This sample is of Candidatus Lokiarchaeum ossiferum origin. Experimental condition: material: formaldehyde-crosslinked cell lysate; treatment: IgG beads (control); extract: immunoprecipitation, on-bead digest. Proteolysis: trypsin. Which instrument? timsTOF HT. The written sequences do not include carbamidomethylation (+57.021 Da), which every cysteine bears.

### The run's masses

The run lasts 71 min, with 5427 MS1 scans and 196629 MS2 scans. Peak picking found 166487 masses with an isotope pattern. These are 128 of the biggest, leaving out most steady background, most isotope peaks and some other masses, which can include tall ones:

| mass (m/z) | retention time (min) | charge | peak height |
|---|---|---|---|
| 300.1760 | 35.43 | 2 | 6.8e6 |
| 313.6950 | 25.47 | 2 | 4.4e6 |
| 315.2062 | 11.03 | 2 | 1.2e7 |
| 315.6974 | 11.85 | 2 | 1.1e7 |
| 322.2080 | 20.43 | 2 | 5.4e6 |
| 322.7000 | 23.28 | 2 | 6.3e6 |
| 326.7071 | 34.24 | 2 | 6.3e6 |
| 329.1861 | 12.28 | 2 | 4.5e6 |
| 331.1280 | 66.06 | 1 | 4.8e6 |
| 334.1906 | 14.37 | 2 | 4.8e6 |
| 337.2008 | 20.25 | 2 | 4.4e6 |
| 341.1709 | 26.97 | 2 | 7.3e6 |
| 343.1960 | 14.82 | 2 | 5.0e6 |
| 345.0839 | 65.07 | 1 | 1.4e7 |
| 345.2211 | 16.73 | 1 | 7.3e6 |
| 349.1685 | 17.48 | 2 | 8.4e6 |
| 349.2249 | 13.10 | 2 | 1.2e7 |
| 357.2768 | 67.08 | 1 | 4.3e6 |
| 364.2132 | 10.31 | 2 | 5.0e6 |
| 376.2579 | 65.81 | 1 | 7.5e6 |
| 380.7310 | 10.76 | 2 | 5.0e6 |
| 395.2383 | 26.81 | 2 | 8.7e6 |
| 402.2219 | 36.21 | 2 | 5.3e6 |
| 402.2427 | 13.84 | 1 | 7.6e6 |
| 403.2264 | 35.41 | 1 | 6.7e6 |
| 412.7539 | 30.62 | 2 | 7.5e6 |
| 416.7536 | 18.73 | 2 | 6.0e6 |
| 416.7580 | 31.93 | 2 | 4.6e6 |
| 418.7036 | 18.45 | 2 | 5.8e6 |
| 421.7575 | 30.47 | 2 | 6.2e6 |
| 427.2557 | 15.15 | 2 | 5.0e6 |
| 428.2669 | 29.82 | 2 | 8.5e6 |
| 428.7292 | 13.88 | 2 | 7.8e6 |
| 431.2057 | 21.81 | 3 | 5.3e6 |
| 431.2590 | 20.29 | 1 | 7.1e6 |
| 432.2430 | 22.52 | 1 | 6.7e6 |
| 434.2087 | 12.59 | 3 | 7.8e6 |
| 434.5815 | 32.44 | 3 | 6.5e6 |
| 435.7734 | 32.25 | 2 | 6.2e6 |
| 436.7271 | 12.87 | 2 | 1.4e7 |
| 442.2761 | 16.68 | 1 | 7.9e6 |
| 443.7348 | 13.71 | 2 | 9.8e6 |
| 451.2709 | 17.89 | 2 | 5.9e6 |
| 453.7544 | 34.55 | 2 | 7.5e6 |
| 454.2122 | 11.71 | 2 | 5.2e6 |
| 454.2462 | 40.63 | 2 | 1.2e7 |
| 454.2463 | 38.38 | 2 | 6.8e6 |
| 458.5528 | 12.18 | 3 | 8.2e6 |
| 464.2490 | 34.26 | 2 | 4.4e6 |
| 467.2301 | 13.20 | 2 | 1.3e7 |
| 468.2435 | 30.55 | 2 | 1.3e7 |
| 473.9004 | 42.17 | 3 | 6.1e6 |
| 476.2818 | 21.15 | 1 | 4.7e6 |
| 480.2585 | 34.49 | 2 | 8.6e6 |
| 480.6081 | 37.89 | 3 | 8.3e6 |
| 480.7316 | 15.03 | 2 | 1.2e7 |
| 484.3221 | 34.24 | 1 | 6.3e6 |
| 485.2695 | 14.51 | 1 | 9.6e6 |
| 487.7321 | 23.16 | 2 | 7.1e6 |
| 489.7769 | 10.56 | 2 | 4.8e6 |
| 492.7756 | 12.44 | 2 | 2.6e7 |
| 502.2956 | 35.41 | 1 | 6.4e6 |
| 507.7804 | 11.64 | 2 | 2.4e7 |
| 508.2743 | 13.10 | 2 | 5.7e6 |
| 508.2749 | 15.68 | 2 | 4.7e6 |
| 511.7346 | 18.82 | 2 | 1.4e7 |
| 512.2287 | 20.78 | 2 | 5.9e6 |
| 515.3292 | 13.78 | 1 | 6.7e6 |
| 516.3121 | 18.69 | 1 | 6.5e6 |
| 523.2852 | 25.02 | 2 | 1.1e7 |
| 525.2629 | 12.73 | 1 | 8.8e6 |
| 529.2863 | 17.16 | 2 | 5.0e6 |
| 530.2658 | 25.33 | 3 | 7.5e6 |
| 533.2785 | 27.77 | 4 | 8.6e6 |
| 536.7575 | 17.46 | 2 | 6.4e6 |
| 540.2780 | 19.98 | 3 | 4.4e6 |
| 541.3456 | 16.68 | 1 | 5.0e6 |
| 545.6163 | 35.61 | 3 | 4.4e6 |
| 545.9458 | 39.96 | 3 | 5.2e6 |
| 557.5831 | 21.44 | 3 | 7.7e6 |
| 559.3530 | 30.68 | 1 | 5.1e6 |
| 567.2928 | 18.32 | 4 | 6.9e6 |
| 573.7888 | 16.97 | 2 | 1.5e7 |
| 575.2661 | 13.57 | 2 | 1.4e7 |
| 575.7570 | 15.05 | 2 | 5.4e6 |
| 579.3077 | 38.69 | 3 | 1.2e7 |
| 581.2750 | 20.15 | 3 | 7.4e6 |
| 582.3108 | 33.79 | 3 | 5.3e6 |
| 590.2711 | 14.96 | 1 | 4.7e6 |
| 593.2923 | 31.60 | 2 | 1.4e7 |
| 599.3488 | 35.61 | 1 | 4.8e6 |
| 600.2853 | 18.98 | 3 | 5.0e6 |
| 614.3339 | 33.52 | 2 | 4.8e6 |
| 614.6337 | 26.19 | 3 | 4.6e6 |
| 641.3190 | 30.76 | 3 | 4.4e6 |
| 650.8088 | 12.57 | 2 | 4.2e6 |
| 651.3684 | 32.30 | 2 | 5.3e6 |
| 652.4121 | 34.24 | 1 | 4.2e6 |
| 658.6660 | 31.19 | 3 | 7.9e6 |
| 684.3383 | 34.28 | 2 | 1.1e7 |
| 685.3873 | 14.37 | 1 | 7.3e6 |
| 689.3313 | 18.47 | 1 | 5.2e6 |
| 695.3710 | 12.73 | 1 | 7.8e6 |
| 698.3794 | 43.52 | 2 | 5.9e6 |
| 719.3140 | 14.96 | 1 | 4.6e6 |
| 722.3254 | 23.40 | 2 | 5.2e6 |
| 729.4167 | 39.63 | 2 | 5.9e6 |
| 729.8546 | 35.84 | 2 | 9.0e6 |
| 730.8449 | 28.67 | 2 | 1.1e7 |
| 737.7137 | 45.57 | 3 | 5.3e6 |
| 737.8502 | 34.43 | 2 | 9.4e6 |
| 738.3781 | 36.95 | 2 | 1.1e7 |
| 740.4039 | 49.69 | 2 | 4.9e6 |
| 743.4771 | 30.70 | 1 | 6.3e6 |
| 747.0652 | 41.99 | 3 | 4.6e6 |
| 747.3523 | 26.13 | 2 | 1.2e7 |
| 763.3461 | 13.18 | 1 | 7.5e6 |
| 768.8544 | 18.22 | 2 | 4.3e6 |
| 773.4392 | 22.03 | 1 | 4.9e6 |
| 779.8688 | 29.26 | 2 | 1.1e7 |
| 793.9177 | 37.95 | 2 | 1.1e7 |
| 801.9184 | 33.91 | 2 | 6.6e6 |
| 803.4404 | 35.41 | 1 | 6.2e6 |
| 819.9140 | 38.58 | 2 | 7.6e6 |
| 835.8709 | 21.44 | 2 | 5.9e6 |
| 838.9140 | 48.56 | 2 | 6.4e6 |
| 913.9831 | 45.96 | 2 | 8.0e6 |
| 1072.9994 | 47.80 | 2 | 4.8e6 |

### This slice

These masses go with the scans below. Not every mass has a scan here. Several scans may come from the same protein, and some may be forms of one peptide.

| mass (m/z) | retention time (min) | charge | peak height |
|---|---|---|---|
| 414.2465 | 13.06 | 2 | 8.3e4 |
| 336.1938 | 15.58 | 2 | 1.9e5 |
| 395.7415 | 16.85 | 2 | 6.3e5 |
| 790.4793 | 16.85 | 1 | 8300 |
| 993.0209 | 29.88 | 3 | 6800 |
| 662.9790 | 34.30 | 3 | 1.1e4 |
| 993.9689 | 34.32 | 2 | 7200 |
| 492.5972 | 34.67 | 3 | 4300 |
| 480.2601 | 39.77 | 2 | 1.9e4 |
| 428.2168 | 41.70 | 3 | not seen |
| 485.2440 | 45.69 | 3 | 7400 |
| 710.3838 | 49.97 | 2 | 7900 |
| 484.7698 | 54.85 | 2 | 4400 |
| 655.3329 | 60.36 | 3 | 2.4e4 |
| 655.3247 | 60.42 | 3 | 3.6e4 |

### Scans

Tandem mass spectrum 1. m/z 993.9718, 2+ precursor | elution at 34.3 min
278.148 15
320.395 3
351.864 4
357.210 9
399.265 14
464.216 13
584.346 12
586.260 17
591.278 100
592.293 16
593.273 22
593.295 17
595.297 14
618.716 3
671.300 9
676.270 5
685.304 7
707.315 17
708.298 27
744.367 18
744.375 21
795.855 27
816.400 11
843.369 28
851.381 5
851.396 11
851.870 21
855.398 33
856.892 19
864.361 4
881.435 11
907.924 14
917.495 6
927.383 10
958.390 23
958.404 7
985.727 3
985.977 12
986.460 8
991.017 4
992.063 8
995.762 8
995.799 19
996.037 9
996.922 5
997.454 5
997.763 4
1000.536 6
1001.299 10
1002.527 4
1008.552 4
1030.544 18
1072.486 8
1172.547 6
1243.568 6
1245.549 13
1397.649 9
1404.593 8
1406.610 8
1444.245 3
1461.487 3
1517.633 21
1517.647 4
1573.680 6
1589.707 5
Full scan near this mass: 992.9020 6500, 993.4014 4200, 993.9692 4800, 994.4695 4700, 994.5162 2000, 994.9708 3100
Fragment matches: 591.278 y5, 855.398 b16++, 843.369 y7, 958.390 y8, 1517.633 y13, 744.367 b7, 278.148 y2, 399.265 b4, 907.924 y16++, 584.346 b6, 1172.547 y10, 1243.568 y11, 851.381 y15++
Interpretation: TAIIANCATIDHDPSEMK
ID confidence: 0.99
Source protein: dTDP-4-dehydrorhamnose 3,5-epimerase (NEF87_004329, A0ABY6I012)

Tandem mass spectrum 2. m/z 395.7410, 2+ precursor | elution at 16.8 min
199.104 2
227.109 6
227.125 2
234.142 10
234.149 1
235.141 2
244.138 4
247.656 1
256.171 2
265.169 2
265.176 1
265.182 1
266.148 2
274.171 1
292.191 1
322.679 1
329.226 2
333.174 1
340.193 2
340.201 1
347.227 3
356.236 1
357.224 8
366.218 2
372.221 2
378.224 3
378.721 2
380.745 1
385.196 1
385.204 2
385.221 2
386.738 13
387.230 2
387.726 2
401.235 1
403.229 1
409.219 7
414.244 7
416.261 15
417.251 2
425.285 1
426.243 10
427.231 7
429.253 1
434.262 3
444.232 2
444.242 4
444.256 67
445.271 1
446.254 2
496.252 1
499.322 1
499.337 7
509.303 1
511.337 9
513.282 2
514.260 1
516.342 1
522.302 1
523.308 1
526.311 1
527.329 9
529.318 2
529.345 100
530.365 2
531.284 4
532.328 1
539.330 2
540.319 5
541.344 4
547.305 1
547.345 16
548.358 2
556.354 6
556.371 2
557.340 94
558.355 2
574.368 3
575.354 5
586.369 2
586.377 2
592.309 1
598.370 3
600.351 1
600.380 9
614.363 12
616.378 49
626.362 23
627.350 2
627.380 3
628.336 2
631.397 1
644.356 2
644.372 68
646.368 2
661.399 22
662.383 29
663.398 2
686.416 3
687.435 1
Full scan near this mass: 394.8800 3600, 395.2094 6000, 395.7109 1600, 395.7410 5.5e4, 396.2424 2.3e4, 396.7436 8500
Fragment matches: 529.345 a5, 557.340 b5, 644.372 b6, 444.256 b4, 616.378 a6, 626.362 b6-H2O, 547.345 y5, 416.261 a4, 386.738 p-H2O++, 426.243 b4-H2O, 234.142 y2, 357.224 b3, 427.231 b4-NH3, 540.319 b5-NH3, 244.138 b2, 434.262 y4, 686.416 y6-NH3, 347.227 y3, 539.330 b5-H2O, 265.169 y5-H2O++, 329.226 a3, 387.230 p-NH3++, 627.350 b6-NH3, 340.201 b3-NH3, 274.171 y5++
Interpretation: SRLSISK
ID confidence: 0.95

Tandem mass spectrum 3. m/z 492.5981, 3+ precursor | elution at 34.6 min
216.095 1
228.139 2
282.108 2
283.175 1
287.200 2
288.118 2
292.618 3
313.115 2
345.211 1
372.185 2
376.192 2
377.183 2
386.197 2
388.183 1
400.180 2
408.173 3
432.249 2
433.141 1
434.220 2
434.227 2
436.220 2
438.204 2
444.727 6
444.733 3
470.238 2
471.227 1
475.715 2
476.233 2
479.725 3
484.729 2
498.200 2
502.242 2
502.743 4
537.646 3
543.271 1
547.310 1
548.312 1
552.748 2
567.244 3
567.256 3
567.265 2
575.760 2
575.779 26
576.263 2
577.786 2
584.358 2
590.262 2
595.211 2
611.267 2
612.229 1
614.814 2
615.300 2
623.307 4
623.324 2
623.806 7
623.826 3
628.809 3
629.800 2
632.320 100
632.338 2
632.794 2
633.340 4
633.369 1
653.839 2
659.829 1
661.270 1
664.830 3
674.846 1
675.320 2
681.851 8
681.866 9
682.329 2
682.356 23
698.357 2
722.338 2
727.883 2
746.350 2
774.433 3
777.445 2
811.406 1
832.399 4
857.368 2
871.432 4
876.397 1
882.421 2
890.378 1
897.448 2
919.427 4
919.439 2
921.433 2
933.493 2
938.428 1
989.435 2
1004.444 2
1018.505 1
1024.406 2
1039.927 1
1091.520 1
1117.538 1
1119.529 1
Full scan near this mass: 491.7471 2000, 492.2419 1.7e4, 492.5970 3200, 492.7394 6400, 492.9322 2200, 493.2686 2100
Fragment matches: 632.320 y11++, 575.779 y10++, 681.851 y12++, 623.806 y11-NH3++, 623.307 y11-H2O++, 871.432 y8-NH3, 444.733 y8++, 567.265 y10-NH3++, 614.814 b11++, 436.220 y8-NH3++, 432.249 y4, 400.180 internal-NSPT, 502.242 y9++, 675.320 y6, 345.211 y3
Interpretation: LVLFDGRENSPTK
ID confidence: 0.99
Source protein: dTDP-4-dehydrorhamnose 3,5-epimerase (NEF87_004329, A0ABY6I012)

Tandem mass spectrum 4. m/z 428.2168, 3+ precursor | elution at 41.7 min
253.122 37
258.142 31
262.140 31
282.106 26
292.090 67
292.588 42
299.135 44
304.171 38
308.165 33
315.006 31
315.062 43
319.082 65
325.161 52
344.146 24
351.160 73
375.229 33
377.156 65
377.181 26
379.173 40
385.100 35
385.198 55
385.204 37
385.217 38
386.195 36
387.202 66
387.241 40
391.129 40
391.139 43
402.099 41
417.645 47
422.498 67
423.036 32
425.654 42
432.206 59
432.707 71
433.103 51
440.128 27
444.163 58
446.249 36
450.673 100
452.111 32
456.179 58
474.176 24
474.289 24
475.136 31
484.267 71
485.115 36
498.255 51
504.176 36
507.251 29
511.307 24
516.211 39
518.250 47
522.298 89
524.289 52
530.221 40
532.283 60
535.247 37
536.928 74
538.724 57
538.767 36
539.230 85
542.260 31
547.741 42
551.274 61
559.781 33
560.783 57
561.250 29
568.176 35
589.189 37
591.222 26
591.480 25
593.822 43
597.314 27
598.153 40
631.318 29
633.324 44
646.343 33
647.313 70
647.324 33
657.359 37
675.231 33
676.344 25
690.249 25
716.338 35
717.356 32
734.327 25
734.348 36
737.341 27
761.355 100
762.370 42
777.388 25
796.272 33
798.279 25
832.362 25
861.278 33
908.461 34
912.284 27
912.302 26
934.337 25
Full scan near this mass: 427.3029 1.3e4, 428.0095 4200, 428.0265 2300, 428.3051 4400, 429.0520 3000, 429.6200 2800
Fragment matches: 761.355 b6, 522.298 y4, 647.313 b5, 532.283 b4, 304.171 b2, 559.781 y9-NH3++, 375.229 y3, 262.140 y2, 734.327 y6-NH3
Interpretation: FRLDDNFIDK
ID confidence: 0.90
Source protein: ribonucleoside-triphosphate reductase (thioredoxin) (NEF87_002930, A0ABY6HT05)

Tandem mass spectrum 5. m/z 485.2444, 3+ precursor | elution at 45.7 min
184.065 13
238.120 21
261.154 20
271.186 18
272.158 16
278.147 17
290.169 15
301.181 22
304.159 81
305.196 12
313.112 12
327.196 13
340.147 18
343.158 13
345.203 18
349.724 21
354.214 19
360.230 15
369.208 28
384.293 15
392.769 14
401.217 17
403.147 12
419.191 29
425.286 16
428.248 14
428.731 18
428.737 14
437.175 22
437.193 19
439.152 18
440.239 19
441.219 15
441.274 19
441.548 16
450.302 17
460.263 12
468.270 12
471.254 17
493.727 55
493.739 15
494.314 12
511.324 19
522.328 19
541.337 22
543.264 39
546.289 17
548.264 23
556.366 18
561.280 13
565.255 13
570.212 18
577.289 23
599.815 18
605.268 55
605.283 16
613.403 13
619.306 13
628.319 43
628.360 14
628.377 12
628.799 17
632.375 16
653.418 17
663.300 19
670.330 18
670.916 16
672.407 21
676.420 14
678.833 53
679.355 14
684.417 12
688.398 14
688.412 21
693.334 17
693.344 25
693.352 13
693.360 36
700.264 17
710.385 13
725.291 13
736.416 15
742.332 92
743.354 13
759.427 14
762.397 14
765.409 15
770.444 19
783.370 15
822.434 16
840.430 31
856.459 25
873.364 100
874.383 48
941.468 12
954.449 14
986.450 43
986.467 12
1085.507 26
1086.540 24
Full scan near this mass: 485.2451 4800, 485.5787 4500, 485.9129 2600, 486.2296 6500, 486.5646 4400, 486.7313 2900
Fragment matches: 873.364 y6, 742.332 y5, 304.159 y2, 605.268 y4, 493.727 y7++, 678.833 y11++, 628.319 y10++, 986.450 y7, 543.264 y8++, 419.191 y3, 369.208 b4, 1085.507 y8, 238.120 b3-H2O, 437.193 y6++, 599.815 y9++, 670.330 y11-NH3++, 570.212 internal-MHWD, 272.158 internal-TGL, 725.291 y5-NH3, 619.306 y10-H2O++
Interpretation: PTGLVIMHWDER
ID confidence: 0.99
Source protein: Uncharacterized protein (NEF87_001535, A0ABY6HP08)

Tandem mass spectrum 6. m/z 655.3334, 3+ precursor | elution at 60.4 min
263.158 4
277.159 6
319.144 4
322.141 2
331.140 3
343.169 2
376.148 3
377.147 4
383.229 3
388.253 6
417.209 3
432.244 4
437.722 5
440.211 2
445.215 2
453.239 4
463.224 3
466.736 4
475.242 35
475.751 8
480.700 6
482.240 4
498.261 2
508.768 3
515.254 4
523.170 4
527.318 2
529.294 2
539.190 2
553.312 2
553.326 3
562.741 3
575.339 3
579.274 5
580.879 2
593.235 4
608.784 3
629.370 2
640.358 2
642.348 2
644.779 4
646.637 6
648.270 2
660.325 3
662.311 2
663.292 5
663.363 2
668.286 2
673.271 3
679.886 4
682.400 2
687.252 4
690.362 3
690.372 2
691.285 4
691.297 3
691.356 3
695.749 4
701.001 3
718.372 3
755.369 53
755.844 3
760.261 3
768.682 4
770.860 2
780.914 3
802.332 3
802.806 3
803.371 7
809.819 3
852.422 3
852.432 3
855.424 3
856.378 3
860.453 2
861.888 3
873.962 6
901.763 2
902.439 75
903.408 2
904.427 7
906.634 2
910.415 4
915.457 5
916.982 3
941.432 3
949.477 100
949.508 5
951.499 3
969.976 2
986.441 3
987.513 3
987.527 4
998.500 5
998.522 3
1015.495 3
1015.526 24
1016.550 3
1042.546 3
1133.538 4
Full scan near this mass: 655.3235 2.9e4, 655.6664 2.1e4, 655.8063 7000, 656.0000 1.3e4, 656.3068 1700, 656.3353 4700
Fragment matches: 949.477 y7, 902.439 b8, 755.369 b7, 475.242 y7++, 1015.526 b9, 803.371 internal-PYDWQI, 277.159 b5++, 388.253 y3, 998.500 b9-NH3, 593.235 internal-YDWQ, 987.527 a9, 466.736 y7-NH3++, 376.148 internal-PYD, 852.422 y6, 553.312 b5, 343.169 b3
Interpretation: RADPLSDFIPYDWQIK
ID confidence: 0.90
Source protein: dTDP-4-dehydrorhamnose 3,5-epimerase (NEF87_004329, A0ABY6I012)

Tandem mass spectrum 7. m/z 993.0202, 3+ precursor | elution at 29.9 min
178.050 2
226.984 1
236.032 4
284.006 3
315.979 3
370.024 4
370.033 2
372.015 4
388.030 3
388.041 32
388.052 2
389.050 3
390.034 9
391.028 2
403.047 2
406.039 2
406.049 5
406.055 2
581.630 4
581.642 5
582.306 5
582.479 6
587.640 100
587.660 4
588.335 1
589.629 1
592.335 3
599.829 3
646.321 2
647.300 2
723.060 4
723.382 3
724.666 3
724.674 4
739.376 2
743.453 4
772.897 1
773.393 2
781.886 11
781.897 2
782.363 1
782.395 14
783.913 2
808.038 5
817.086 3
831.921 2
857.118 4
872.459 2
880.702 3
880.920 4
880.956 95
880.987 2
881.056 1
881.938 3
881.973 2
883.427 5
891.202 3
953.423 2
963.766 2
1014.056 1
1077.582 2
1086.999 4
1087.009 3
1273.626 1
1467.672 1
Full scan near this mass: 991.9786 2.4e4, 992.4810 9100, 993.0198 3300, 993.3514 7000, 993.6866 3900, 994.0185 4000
Fragment matches: none made
Interpretation: unidentified

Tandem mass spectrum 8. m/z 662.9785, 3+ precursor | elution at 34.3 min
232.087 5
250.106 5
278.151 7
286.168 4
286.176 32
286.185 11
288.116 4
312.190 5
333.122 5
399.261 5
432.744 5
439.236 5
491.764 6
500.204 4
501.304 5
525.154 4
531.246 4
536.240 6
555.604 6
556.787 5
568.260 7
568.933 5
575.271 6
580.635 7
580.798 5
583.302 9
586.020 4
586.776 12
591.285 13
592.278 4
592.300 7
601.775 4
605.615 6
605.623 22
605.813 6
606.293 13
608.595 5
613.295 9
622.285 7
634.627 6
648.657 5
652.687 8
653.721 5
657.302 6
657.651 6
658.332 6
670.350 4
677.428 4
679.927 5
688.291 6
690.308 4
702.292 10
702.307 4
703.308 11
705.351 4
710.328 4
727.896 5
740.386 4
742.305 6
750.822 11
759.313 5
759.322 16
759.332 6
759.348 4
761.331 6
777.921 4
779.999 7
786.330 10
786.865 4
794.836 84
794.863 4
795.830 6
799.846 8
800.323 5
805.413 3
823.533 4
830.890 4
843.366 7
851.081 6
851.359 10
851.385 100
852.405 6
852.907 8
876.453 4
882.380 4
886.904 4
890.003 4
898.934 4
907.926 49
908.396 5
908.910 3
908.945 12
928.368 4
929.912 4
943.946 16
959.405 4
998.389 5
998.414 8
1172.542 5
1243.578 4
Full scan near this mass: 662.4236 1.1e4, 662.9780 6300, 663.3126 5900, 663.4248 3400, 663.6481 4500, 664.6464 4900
The same neutral mass as scan 1, in a different charge state and at about the same time. Recurring here: that scan's b4, y2, y5, y7, y10, y11, y15++ and y16++.
Fragment matches: 851.385 y15++, 794.836 y14++, 907.926 y16++, 286.176 b3, 605.623 y16+++, 759.322 y13++, 591.285 y5, 586.776 y10++, 750.822 y13-NH3++, 786.330 y14-NH3++, 843.366 y7, 622.285 y11++, 278.151 y2, 536.240 y9++, 657.302 p-NH3+++, 688.291 y6-H2O, 333.122 internal-CAT, 1172.542 y10, 399.261 b4, 690.308 b13-NH3++, 702.307 y12++, 1243.578 y11, 898.934 y16-H2O++
Interpretation: TAIIANCATIDHDPSEMK
ID confidence: 0.99
Source protein: dTDP-4-dehydrorhamnose 3,5-epimerase (NEF87_004329, A0ABY6I012)

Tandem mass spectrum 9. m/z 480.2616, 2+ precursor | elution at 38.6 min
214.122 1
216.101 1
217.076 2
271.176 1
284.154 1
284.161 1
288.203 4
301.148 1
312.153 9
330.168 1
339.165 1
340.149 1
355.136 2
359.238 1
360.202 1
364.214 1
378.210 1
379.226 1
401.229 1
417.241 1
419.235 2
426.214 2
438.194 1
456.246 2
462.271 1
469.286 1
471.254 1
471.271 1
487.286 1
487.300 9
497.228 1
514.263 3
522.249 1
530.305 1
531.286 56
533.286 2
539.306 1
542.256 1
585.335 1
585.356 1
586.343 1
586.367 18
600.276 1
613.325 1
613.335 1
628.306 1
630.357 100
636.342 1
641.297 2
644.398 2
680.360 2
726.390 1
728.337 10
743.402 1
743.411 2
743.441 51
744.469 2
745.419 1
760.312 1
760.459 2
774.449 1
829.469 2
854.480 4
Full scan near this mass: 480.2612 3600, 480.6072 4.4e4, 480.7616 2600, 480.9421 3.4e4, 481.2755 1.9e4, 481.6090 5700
Fragment matches: 586.367 y5, 487.300 y4, 288.203 y2, 829.469 y7, 469.286 y4-H2O, 359.238 y3, 271.176 y2-NH3, 378.210 y6-NH3++, 600.276 b5
Interpretation: EGWVQALR as its M+1 isotope
ID confidence: 0.80
Source protein: ribonucleoside-triphosphate reductase (thioredoxin) (NEF87_002930, A0ABY6HT05), if the peptide is right

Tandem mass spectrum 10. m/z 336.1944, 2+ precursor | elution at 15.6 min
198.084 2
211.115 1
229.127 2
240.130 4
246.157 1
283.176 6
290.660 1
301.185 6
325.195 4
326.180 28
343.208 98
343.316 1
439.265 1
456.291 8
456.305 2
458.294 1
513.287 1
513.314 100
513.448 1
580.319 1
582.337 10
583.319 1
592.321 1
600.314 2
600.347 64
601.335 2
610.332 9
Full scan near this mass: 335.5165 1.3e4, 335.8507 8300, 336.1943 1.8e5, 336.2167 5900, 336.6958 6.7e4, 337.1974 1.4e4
Fragment matches: 513.314 y5, 343.208 y3, 600.347 y6, 326.180 y3-NH3, 582.337 y6-H2O, 456.291 y4, 198.084 b3-H2O, 229.127 y2-NH3, 246.157 y2, 439.265 y4-NH3, 583.319 y6-NH3
Interpretation: ASGIPAR
ID confidence: 0.99
Source protein: Transglutaminase-like domain-containing protein (NEF87_004650, A0ABY6HY62)

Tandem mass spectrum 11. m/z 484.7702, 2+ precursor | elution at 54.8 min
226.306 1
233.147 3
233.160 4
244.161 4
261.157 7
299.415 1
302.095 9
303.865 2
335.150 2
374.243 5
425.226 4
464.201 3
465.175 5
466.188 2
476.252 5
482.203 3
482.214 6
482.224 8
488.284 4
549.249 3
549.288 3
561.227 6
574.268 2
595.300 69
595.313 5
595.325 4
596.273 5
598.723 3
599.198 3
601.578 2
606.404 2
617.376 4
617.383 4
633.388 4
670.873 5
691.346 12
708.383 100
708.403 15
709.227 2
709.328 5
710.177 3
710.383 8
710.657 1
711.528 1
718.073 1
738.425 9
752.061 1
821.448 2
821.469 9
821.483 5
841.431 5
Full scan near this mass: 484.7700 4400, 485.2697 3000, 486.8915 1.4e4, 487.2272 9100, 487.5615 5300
Fragment matches: 708.383 y5, 595.300 y4, 821.469 y6, 261.157 b2, 482.214 y3, 476.252 p-NH3++, 374.243 b3, 233.160 a2, 335.150 y2
Interpretation: FLILFCR
ID confidence: 0.99
Source protein: Peptidase M20 dimerisation domain-containing protein (NEF87_000640, A0ABY6HLH0)

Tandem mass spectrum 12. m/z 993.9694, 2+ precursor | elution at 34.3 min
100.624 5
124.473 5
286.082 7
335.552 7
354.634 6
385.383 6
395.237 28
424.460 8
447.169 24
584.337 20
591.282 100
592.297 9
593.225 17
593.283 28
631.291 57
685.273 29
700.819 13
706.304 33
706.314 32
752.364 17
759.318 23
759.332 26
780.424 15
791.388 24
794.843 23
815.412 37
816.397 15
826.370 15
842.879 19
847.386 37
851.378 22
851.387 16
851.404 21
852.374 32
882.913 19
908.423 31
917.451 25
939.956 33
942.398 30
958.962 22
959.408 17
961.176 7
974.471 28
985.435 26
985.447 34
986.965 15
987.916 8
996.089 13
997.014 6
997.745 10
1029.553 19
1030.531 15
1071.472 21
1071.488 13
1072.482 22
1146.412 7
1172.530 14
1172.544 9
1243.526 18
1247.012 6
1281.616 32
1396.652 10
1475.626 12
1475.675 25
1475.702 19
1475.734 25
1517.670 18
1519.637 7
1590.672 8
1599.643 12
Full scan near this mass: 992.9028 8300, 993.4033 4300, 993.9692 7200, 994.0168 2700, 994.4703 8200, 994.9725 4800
The same precursor as scan 1 and at about the same time. Recurring here: that scan's b6, y5, y10 and y15++.
Fragment matches: 591.282 y5, 815.412 b8, 985.447 p-NH3++, 706.304 y6, 1281.616 b12, 759.318 y13++, 794.843 y14++, 851.378 y15++, 1072.482 y9 isotope, 1071.472 y9, 584.337 b6, 842.879 y15-NH3++, 1029.553 b10, 1475.702 b14-H2O, 1172.530 y10, 1396.652 b13
Interpretation: TAIIANCATIDHDPSEMK
ID confidence: 0.99
Source protein: dTDP-4-dehydrorhamnose 3,5-epimerase (NEF87_004329, A0ABY6I012)

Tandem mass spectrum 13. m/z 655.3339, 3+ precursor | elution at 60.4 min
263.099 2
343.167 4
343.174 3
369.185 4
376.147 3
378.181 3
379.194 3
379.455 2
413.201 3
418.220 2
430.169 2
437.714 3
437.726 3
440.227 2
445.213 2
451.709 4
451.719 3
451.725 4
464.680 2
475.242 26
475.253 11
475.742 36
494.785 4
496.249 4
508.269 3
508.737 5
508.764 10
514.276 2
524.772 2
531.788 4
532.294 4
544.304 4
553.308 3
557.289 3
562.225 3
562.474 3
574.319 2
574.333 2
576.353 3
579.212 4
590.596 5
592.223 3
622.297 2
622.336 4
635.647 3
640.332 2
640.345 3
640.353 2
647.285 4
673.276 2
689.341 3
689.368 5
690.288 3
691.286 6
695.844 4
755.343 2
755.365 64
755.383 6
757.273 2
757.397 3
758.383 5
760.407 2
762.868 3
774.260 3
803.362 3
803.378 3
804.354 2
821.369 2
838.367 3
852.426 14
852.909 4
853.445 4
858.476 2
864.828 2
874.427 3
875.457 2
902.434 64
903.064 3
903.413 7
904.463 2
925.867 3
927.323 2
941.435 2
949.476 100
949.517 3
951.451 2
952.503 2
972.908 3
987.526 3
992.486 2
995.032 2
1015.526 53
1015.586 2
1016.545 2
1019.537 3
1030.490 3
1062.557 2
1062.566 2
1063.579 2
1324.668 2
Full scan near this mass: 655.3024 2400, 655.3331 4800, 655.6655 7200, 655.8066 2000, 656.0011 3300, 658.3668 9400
Same precursor as scan 6 and at about the same time. The peaks in common include scan 6's b3, b5, b7, b8, b9, y6, y7 and y7++.
Fragment matches: 949.476 y7, 902.434 b8, 755.365 b7, 1015.526 b9, 475.242 y7++, 852.426 y6, 689.368 y5, 369.185 b7-H2O++, 852.909 b14++, 531.788 y8++, 532.294 y8++ isotope, 695.844 b12++, 622.336 b6-H2O, 378.181 b7++, 690.288 internal-PYDWQ, 451.719 b8++, 508.269 b9++, 803.378 internal-PYDWQI, 553.308 b5, 640.345 b6, 987.526 a9, 343.174 b3, 904.463 y15++, 574.333 y4, 1062.566 y8, 440.227 b4, 1324.668 y10
Interpretation: RADPLSDFIPYDWQIK
ID confidence: 0.99
Source protein: dTDP-4-dehydrorhamnose 3,5-epimerase (NEF87_004329, A0ABY6I012)

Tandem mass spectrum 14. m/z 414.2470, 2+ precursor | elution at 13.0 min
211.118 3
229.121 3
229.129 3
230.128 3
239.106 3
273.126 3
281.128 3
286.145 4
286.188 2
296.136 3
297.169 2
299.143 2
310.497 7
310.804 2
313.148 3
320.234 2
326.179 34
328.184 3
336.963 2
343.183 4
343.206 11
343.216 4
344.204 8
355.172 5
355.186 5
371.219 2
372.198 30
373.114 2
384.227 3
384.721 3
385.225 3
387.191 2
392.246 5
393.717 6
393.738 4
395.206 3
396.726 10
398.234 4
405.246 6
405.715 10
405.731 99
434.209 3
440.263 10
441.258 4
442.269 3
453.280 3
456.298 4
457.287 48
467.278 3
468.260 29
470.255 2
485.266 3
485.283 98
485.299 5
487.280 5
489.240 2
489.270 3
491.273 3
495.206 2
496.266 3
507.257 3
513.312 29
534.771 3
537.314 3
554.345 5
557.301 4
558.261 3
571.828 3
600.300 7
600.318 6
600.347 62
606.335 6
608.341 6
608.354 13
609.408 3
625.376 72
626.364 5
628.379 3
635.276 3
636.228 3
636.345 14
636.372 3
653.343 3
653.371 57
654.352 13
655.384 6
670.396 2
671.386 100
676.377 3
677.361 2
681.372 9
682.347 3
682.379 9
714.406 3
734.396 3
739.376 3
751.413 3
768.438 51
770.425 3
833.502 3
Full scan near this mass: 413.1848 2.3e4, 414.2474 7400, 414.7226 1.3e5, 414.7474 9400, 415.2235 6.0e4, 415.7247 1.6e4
Compared with scan 10, this peptide measures about 156.11 Da heavier. Shared peaks include scan 10's y3, y4, y5 and y6.
Fragment matches: 671.386 y7, 405.731 p-NH3++, 485.283 b5, 625.376 a7, 600.347 y6, 653.371 b7, 457.287 a5, 326.179 y3-NH3, 372.198 b4, 468.260 b5-NH3, 513.312 y5, 636.345 b7-NH3, 654.352 y7-NH3, 343.206 y3, 344.204 a4, 405.246 p-H2O++, 355.172 b4-NH3, 456.298 y4, 229.129 y2-NH3, 211.118 b2-NH3, 467.278 b5-H2O, 297.169 b3-H2O
Interpretation: RASGIPAR
ID confidence: 0.99
Source protein: Transglutaminase-like domain-containing protein (NEF87_004650, A0ABY6HY62)

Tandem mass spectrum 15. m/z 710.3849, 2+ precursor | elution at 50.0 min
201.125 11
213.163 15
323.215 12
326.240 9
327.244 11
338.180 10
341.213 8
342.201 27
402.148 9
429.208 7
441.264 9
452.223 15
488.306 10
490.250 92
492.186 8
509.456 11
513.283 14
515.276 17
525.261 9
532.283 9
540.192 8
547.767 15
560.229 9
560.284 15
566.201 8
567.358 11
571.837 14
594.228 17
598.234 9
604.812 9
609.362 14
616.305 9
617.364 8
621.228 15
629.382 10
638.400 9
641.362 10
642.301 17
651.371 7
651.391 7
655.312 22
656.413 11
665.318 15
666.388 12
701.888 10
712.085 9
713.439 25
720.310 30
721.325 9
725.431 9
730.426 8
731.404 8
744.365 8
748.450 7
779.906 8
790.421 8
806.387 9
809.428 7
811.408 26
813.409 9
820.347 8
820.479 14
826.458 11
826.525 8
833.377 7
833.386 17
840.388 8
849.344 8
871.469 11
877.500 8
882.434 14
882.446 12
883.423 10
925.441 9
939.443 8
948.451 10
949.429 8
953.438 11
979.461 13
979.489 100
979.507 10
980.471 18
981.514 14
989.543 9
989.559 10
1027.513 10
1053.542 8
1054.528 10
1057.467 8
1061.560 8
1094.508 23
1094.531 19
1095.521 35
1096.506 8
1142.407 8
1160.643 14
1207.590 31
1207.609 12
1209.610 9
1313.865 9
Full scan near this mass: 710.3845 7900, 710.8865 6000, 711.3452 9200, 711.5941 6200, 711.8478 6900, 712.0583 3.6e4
Fragment matches: 979.489 y8, 490.250 y8++, 342.201 internal-LLD, 811.408 y6, 1094.508 y9, 547.767 y9++, 213.163 b2, 609.362 b6, 882.434 y7, 1207.609 y10, 488.306 y4, 441.264 b4, 326.240 b3, 651.371 y5
Interpretation: VLLDPACYEVIK
ID confidence: 0.99
Source protein: Uncharacterized protein (NEF87_001535, A0ABY6HP08)

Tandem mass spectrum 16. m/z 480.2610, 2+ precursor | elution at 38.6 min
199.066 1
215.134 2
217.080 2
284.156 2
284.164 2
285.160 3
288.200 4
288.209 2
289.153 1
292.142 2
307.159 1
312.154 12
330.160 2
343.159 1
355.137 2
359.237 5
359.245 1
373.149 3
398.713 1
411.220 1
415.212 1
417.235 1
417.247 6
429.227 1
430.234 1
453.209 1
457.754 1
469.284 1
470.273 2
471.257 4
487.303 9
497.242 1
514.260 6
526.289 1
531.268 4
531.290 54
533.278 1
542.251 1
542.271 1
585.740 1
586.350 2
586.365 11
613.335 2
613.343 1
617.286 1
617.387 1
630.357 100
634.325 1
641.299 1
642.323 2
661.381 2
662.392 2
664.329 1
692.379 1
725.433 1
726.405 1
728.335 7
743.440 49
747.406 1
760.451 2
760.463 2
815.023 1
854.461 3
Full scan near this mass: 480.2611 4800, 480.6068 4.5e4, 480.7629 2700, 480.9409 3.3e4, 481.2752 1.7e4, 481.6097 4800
Fragment matches: 586.365 y5, 487.303 y4, 359.237 y3, 288.200 y2, 373.149 b3, 470.273 y4-NH3, 355.137 b3-H2O, 469.284 y4-H2O
Interpretation: EGWVQALR as its M+1 isotope
ID confidence: 0.55
Source protein: ribonucleoside-triphosphate reductase (thioredoxin) (NEF87_002930, A0ABY6HT05), if the peptide is right

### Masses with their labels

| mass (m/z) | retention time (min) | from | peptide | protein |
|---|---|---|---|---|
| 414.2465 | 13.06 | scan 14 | RASGIPAR | Transglutaminase-like domain-containing protein (A0ABY6HY62) |
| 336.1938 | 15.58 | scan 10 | ASGIPAR | Transglutaminase-like domain-containing protein (A0ABY6HY62) |
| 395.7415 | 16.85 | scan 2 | SRLSISK | - |
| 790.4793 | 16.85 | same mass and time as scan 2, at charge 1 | SRLSISK | - |
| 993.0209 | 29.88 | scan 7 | unassigned | - |
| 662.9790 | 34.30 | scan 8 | TAIIANCATIDHDPSEMK | dTDP-4-dehydrorhamnose 3,5-epimerase (A0ABY6I012) |
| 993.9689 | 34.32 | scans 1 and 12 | TAIIANCATIDHDPSEMK | dTDP-4-dehydrorhamnose 3,5-epimerase (A0ABY6I012) |
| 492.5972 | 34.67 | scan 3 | LVLFDGRENSPTK | dTDP-4-dehydrorhamnose 3,5-epimerase (A0ABY6I012) |
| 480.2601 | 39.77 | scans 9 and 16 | EGWVQALR as its M+1 isotope (uncertain) | ribonucleoside-triphosphate reductase (thioredoxin) (A0ABY6HT05), if the peptide is right |
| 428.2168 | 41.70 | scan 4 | FRLDDNFIDK | ribonucleoside-triphosphate reductase (thioredoxin) (A0ABY6HT05) |
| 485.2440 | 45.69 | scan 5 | PTGLVIMHWDER | Uncharacterized protein (A0ABY6HP08) |
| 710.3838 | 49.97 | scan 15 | VLLDPACYEVIK | Uncharacterized protein (A0ABY6HP08) |
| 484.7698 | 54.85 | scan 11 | FLILFCR | Peptidase M20 dimerisation domain-containing protein (A0ABY6HLH0) |
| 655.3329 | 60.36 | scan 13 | RADPLSDFIPYDWQIK | dTDP-4-dehydrorhamnose 3,5-epimerase (A0ABY6I012) |
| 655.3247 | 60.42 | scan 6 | RADPLSDFIPYDWQIK | dTDP-4-dehydrorhamnose 3,5-epimerase (A0ABY6I012) |

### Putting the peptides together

- Scans 1, 3, 6, 8, 12 and 13: 3 peptides of dTDP-4-dehydrorhamnose 3,5-epimerase (NEF87_004329, A0ABY6I012). These scans cover residues 69-81 and 114-147 of its 149 residues.
- Scans 5 and 15: 2 peptides of Uncharacterized protein (NEF87_001535, A0ABY6HP08). These scans cover residues 2-13 and 253-264 of its 377 residues.
- Scans 10 and 14: 2 peptides of Transglutaminase-like domain-containing protein (NEF87_004650, A0ABY6HY62). These scans cover residues 240-247 of its 431 residues.